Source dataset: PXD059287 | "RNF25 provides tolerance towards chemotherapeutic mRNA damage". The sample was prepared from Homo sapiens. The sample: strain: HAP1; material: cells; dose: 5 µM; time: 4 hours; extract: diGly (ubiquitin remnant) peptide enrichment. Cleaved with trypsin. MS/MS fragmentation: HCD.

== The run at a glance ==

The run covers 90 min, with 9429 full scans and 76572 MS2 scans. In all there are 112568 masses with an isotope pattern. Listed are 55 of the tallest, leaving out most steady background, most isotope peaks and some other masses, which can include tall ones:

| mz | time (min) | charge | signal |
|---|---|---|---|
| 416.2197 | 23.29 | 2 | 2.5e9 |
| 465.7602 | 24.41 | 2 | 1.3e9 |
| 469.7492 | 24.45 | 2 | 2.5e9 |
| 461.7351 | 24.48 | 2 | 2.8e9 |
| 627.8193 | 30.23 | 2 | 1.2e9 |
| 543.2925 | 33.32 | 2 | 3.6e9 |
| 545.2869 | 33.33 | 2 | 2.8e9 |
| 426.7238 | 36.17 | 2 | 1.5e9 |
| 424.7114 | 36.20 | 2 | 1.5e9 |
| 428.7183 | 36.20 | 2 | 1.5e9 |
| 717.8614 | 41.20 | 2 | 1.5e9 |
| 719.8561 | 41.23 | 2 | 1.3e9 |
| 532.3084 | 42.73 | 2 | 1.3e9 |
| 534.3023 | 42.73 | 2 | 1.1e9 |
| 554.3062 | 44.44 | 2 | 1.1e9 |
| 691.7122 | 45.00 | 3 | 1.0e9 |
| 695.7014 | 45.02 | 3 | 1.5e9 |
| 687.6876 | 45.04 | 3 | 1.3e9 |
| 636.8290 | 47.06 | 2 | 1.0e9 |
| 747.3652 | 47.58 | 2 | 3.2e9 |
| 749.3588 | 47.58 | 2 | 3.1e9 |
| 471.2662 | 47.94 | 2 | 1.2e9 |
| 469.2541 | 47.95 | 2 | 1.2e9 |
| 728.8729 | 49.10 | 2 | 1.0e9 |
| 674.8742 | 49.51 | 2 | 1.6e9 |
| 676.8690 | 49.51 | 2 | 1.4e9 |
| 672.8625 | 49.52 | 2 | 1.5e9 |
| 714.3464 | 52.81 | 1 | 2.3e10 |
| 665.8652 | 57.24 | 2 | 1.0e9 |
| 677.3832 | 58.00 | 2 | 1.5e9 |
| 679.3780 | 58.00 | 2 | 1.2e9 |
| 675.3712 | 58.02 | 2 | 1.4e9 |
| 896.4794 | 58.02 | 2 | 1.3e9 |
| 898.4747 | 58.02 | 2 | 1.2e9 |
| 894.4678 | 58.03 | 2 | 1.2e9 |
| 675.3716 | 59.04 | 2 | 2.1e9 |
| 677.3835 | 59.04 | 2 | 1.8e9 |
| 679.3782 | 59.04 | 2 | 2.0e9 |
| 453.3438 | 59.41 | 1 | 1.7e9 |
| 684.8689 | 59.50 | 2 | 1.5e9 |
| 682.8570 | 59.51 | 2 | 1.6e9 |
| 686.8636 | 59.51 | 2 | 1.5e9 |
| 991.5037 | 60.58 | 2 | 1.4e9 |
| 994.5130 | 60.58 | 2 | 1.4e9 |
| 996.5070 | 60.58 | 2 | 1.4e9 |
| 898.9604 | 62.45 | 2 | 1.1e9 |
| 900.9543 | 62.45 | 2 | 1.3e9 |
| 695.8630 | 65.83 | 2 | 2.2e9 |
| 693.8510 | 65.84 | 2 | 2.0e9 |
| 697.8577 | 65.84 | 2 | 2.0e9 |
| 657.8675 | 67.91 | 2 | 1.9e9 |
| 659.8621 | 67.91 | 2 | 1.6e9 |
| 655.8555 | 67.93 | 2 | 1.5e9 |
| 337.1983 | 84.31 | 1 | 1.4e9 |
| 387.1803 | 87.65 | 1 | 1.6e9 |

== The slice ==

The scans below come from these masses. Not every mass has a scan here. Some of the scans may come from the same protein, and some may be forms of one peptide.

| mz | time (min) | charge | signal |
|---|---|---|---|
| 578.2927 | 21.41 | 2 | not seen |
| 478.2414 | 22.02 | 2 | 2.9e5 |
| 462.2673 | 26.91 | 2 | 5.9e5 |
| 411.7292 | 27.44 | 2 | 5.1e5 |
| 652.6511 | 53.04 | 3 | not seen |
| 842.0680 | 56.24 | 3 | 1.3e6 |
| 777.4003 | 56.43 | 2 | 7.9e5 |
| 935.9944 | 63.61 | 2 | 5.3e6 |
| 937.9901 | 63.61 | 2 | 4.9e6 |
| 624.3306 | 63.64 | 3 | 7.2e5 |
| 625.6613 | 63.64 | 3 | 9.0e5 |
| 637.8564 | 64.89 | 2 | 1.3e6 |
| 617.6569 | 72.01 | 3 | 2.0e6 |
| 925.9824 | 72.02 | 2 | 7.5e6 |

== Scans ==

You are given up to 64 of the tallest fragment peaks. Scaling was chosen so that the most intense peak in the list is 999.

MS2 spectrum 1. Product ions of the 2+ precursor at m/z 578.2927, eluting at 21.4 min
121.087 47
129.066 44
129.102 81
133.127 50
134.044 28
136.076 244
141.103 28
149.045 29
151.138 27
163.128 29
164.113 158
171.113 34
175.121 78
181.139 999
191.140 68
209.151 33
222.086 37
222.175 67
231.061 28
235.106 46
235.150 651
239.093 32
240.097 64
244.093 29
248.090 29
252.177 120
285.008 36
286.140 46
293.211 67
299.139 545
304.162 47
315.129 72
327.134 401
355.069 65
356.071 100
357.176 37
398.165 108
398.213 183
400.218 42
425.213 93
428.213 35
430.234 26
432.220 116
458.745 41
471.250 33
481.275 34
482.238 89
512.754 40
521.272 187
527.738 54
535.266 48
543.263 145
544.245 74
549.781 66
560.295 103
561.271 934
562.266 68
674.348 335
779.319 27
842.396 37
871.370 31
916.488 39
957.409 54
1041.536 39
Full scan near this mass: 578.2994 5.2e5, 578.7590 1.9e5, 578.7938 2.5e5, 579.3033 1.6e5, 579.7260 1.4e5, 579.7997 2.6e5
Fragment assignments:
ion	m/z
y1	175.121
b2-H2O	222.086
b2	240.097
y2	304.162
y3	432.220
y6++	458.745
b3	482.238
y4-NH3	544.245
y4	561.271
y5	674.348
y6	916.488
Leading candidate: (-17.03)-QQK(+114.04)IEQER
Estimated confidence: very strong
Close rivals: -

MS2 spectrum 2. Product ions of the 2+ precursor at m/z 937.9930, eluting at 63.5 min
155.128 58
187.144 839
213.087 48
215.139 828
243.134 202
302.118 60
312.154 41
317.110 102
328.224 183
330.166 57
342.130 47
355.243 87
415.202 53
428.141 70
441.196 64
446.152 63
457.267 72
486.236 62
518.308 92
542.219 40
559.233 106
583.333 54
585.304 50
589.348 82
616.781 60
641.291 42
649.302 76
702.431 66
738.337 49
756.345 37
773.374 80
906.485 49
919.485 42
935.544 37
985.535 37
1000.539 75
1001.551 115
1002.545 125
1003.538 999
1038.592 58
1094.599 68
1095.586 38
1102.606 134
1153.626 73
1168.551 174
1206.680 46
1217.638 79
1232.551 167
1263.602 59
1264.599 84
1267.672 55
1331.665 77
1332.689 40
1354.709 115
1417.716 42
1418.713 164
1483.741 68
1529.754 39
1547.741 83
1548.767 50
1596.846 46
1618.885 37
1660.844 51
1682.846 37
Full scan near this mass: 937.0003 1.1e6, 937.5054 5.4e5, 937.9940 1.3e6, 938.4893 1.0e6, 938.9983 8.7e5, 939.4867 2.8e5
Fragment assignments:
ion	m/z
y1	155.128
a2	187.144
b2	215.139
int. LE	243.134
int. PGM(+15.99)	302.118
int. DVP	312.154
int. SND	317.110
b3	328.224
int. LES	330.166
y3	355.243
int. PGM(+15.99)L	415.202
int. ESND	446.152
b4	457.267
int. PGM(+15.99)LA	486.236
y4	518.308
y5	589.348
int. PGM(+15.99)LAY	649.302
y6	702.431
b7-NH3	756.345
b7	773.374
y8	906.485
y9-H2O	985.535
y9	1003.538
y10	1102.606
y11	1217.638
y12-CH4SO	1267.672
y12	1331.665
y13-CH4SO	1354.709
y13	1418.713
y14-H2O	1529.754
y14	1547.741
y15-CH4SO	1596.846
y15	1660.844
Leading candidate: TILESNDVPGM(+15.99)LAYSLK(+8.01)
Estimated confidence: very strong
Close rivals: -

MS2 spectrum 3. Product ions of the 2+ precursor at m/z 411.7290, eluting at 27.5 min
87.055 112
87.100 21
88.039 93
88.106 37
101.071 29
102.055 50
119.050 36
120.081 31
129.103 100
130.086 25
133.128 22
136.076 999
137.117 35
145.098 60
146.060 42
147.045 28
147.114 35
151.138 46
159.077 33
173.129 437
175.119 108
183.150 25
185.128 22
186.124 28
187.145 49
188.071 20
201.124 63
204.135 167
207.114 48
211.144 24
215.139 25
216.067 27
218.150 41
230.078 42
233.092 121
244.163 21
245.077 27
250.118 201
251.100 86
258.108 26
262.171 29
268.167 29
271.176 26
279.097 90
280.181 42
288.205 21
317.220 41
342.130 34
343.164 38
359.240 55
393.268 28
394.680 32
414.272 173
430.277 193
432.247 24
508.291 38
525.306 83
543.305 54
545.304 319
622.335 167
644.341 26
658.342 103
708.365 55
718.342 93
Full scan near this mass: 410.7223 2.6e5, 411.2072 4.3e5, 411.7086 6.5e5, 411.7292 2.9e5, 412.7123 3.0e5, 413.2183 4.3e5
Fragment assignments:
ion	m/z
N immonium	87.055
D immonium	88.039
E immonium	102.055
y1-H2O	133.128
y1	151.138
a2	173.129
b2	201.124
y2-H2O	262.171
y2	280.181
y3	393.268
y4	508.291
y5	622.335
Leading candidate: SLNDLEK(+4.03)
Estimated confidence: strong
Close rivals: -

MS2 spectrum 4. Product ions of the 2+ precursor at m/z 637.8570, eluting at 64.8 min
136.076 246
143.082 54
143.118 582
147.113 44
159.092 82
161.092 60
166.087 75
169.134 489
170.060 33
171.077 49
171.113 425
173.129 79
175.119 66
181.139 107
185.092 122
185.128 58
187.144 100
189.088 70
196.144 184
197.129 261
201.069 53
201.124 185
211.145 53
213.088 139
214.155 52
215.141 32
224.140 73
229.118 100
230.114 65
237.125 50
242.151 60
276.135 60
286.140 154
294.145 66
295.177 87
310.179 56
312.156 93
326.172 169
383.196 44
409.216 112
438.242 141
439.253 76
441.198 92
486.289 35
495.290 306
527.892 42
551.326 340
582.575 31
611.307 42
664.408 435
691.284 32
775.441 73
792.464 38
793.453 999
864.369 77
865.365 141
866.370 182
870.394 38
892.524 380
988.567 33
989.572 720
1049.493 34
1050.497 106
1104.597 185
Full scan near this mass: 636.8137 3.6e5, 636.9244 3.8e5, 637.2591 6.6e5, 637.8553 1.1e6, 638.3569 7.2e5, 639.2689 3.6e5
Fragment assignments:
ion	m/z
a2	143.118
int. PV-CO	169.134
b2	171.113
y1	181.139
int. DP-CO	185.092
int. PV	197.129
int. LD-CO	201.124
int. DP	213.088
int. LQ-CO	214.155
int. LD	229.118
int. LQ	242.151
b3	286.140
y2	310.179
int. DPV	312.156
int. LDP	326.172
b4	383.196
y3	438.242
int. PVEI	439.253
int. DPVE	441.198
y8-H2O++	486.289
y8++	495.290
y4	551.326
b6	611.307
y5	664.408
y6-H2O	775.441
y6	793.453
y7	892.524
y8	989.572
y9	1104.597
Leading candidate: GLDPVEILQER(+6.02)
Estimated confidence: very strong
Close rivals: -

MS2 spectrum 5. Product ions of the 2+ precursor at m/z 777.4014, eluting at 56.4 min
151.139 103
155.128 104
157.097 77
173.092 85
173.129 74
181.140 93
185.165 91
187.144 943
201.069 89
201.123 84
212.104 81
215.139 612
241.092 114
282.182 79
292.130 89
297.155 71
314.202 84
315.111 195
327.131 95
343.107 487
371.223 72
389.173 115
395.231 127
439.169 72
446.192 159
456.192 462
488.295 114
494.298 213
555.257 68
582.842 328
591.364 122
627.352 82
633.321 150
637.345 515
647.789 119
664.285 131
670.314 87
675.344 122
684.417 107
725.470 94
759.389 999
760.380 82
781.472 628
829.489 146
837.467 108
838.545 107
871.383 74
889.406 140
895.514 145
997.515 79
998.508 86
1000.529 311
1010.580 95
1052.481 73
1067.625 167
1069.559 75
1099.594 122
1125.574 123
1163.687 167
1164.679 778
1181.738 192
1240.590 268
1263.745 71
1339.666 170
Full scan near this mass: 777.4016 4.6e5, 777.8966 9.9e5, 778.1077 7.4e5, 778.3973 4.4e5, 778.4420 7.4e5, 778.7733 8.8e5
Fragment assignments:
ion	m/z
y1	155.128
a2	187.144
b2	215.139
int. DNP	327.131
y4	488.295
int. PPVSFV	627.352
y6	684.417
y7	781.472
y8	895.514
y10	1125.574
y11	1240.590
y12	1339.666
Leading candidate: TLVDDDNPPVSFVK(+8.01)
Estimated confidence: very strong
Close rivals: -

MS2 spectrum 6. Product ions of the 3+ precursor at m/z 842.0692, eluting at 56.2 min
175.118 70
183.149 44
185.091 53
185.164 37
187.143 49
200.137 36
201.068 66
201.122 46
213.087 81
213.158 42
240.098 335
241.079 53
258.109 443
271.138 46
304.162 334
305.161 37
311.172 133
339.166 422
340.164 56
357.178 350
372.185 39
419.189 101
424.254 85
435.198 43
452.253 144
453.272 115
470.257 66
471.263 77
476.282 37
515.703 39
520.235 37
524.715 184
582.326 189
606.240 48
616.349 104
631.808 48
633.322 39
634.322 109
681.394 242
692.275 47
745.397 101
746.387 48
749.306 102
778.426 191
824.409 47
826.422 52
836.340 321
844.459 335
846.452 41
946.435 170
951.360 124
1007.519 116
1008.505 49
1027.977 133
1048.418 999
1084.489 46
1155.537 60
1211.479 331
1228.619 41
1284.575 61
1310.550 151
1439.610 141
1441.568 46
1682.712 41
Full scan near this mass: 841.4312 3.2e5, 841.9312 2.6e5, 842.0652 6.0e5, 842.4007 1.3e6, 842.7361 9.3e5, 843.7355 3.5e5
Fragment assignments:
ion	m/z
y1	175.118
int. PD-CO	185.091
int. VI-CO	185.164
int. PD	213.087
int. VI	213.158
b2-H2O	240.098
b2-NH3	241.079
b2	258.109
y2	304.162
b3-H2O	339.166
b3	357.178
int. K(+114.04)E	372.185
y3	419.189
b4-H2O	452.253
b4	470.257
y10-H2O++	515.703
y10++	524.715
int. PLK(+114.04)E	582.326
y11++	606.240
int. YPLK(+114.04)	616.349
b5	633.322
int. K(+114.04)EVY	634.322
int. PLK(+114.04)EV	681.394
y6	692.275
y7	749.306
b7-NH3	826.422
y8	836.340
int. PLK(+114.04)EVY	844.459
y16++	946.435
y9	951.360
y17++	1027.977
y10	1048.418
y11	1211.479
y12	1310.550
y13	1439.610
Leading candidate: EQVIYPLK(+114.04)EVYPDSGSADDER
Estimated confidence: very strong
Close rivals: -

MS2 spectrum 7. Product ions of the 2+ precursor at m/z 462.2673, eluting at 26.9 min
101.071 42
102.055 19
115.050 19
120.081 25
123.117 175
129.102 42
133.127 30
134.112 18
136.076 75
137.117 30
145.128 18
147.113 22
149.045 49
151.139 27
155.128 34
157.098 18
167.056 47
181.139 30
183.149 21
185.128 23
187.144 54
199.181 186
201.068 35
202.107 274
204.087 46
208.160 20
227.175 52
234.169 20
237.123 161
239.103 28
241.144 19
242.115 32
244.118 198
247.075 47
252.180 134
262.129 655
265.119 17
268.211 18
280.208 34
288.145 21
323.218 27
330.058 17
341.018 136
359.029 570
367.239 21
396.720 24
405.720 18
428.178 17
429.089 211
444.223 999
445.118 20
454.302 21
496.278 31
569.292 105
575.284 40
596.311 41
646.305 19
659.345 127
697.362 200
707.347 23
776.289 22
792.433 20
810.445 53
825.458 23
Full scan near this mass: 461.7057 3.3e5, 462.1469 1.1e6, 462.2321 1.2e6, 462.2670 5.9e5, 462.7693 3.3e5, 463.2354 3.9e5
Fragment assignments:
ion	m/z
y1-H2O	137.117
y1	155.128
a2	199.181
b2	227.175
y2-H2O	234.169
y2	252.180
y3	323.218
y8-H2O++	396.720
y6	596.311
y7	697.362
y8-H2O	792.433
y8	810.445
Leading candidate: ILTGTDAPK(+8.01)
Estimated confidence: strong
Close rivals: -

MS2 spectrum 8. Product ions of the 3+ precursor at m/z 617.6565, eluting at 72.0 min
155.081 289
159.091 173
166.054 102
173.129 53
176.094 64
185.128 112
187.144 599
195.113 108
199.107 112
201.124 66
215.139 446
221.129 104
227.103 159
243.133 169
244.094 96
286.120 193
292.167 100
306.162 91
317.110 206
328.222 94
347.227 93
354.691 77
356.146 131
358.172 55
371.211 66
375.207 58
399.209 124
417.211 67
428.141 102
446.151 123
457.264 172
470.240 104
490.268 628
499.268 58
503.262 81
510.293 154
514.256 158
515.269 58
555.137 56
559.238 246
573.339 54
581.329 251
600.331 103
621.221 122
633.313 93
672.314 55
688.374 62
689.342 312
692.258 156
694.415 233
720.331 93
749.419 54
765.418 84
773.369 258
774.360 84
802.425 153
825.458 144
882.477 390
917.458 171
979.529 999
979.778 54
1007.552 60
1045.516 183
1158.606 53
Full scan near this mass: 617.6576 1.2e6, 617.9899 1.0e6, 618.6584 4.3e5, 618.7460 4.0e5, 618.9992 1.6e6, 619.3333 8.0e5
Compared with scan 2, the neutral mass is about 24.02 Da lighter. Recurring here: scan 2's b2, b3, b4 and b7. Shifted by that mass: that scan's y8 to 882.477, y9 to 979.529.
Fragment assignments:
ion	m/z
int. PG	155.081
int. SL-CO	173.129
int. LA	185.128
a2	187.144
int. SL	201.124
b2	215.139
int. LE	243.133
int. PGM	286.120
int. SND	317.110
b3	328.222
y3	347.227
int. PGML	399.209
int. ESND	446.151
b4	457.264
int. PGMLA	470.240
y9++	490.268
y4	510.293
y5	581.329
y13-NH3++	689.342
y6	694.415
b7	773.369
y7	825.458
y8	882.477
y9	979.529
Leading candidate: TILESNDVPGMLAYSLK
Estimated confidence: very strong
Close rivals: -

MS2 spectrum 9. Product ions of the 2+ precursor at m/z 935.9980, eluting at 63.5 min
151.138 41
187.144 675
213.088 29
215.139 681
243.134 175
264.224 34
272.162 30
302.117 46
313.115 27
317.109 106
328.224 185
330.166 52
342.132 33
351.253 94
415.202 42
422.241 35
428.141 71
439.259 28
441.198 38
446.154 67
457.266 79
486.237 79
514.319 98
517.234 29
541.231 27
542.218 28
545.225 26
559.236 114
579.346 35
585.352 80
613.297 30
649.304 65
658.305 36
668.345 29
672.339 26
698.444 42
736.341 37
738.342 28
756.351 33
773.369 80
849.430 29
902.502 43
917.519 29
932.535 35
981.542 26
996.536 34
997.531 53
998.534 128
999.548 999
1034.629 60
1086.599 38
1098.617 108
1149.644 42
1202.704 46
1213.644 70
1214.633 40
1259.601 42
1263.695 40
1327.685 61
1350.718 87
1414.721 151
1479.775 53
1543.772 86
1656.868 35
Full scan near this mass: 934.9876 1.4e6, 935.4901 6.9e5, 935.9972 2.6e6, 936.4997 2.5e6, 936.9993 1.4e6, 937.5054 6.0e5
Against scan 2, this peptide measures about 3.99 Da lighter. The peaks in common include scan 2's b2, b3, b4 and b7. Moved by the same mass: scan 2's y1 to 151.138, y3 to 351.253, y4 to 514.319, y5 to 585.352, y6 to 698.444.
Fragment assignments:
ion	m/z
y1	151.138
a2	187.144
b2	215.139
int. LE	243.134
y2	264.224
int. PGM(+15.99)	302.117
int. SND	317.109
b3	328.224
int. LES	330.166
y3	351.253
int. PGM(+15.99)L	415.202
b4-H2O	439.259
int. ESND	446.154
b4	457.266
int. PGM(+15.99)LA	486.237
y4	514.319
y5	585.352
int. PGM(+15.99)LAY	649.304
y6	698.444
b7-NH3	756.351
b7	773.369
y8	902.502
y9-H2O	981.542
y9	999.548
y10	1098.617
y11-CH4SO	1149.644
y11	1213.644
y12-CH4SO	1263.695
y12	1327.685
y13-CH4SO	1350.718
y13	1414.721
y14-CH4SO	1479.775
y14	1543.772
Leading candidate: TILESNDVPGM(+15.99)LAYSLK(+4.03)
Estimated confidence: very strong
Close rivals: -

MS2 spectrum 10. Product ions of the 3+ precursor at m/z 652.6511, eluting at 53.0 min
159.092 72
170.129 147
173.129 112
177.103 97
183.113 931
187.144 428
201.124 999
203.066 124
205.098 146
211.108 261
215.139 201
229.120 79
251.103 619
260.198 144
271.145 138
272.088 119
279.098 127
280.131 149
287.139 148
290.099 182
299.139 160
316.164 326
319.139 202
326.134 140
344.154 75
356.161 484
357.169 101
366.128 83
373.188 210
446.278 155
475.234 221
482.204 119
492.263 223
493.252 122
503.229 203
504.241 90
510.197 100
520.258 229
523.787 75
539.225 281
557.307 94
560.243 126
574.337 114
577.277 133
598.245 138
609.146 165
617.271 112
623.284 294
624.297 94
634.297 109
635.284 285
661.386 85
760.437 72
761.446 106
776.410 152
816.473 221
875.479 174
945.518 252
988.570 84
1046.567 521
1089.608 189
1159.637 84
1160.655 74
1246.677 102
Fragment assignments:
ion	m/z
W immonium	159.092
a2	201.124
b2-H2O	211.108
b2	229.120
y2	260.198
int. SDS-H2O	272.088
int. SDS	290.099
b3-H2O	326.134
int. DYS	366.128
y3	446.278
y7++	523.787
y4-NH3	557.307
y4	574.337
y5	816.473
y6	945.518
y7	1046.567
y9	1246.677
Leading candidate: EVDYSDSLTEK(+114.04)QWLK at M+1
Estimated confidence: very strong
Close rivals: -

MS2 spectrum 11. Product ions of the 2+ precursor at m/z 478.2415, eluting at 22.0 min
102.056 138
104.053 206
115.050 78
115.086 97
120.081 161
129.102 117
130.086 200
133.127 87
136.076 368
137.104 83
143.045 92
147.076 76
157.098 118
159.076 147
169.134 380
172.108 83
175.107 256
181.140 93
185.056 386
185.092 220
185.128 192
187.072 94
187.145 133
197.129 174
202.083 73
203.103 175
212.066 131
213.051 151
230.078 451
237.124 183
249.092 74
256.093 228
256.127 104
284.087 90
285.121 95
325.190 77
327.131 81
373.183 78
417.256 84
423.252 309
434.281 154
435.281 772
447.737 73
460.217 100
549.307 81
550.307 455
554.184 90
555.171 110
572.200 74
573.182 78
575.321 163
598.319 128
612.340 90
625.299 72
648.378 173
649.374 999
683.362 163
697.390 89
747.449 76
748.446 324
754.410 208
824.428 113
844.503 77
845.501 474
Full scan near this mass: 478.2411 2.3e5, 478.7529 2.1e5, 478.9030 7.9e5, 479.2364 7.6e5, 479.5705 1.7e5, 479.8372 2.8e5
Fragment assignments:
ion	m/z
a1	102.056
y1	185.128
y5	598.319
y6	697.390
Leading candidate: EEVDQVAR(+10.01)
Estimated confidence: weak
Close rivals: -

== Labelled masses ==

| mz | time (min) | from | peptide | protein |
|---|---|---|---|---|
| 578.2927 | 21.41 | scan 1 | (-17.03)-QQK(+114.04)IEQER | SMARCA4 (or a close relative) |
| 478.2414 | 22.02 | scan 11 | EEVDQVAR(+10.01) (only a guess) | SCO1, if the peptide is right |
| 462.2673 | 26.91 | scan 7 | ILTGTDAPK(+8.01) | SMARCA4 |
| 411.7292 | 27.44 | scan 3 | SLNDLEK(+4.03) | SMARCA4 |
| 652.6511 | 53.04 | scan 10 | EVDYSDSLTEK(+114.04)QWLK at M+1 | SMARCA4 |
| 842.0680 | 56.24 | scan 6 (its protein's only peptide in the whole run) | EQVIYPLK(+114.04)EVYPDSGSADDER | ABCD4 (rests on one peptide) |
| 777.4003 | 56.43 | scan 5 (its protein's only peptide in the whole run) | TLVDDDNPPVSFVK(+8.01) | WDR5B (rests on one peptide) |
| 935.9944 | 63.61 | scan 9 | TILESNDVPGM(+15.99)LAYSLK(+4.03) | PSMD1 |
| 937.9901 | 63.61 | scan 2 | TILESNDVPGM(+15.99)LAYSLK(+8.01) | PSMD1 |
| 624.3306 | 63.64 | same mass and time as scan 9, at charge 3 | TILESNDVPGM(+15.99)LAYSLK(+4.03) | PSMD1 |
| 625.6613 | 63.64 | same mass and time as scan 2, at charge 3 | TILESNDVPGM(+15.99)LAYSLK(+8.01) | PSMD1 |
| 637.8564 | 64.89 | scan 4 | GLDPVEILQER(+6.02) | SMARCA4 (or a close relative) |
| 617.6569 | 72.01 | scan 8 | TILESNDVPGMLAYSLK | PSMD1 |
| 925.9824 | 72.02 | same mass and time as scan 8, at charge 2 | TILESNDVPGMLAYSLK | PSMD1 |

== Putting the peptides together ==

- Scans 1, 3, 4, 7 and 10: 5 peptides of SWI/SNF-related matrix-associated actin-dependent regulator of chromatin subfamily A member 4 (SMARCA4, P51532). These scans cover residues 360-370, 459-466, 627-635, 1376-1390 and 1521-1527 of its 1647 residues. 2 of the peptides could also come from a close relative.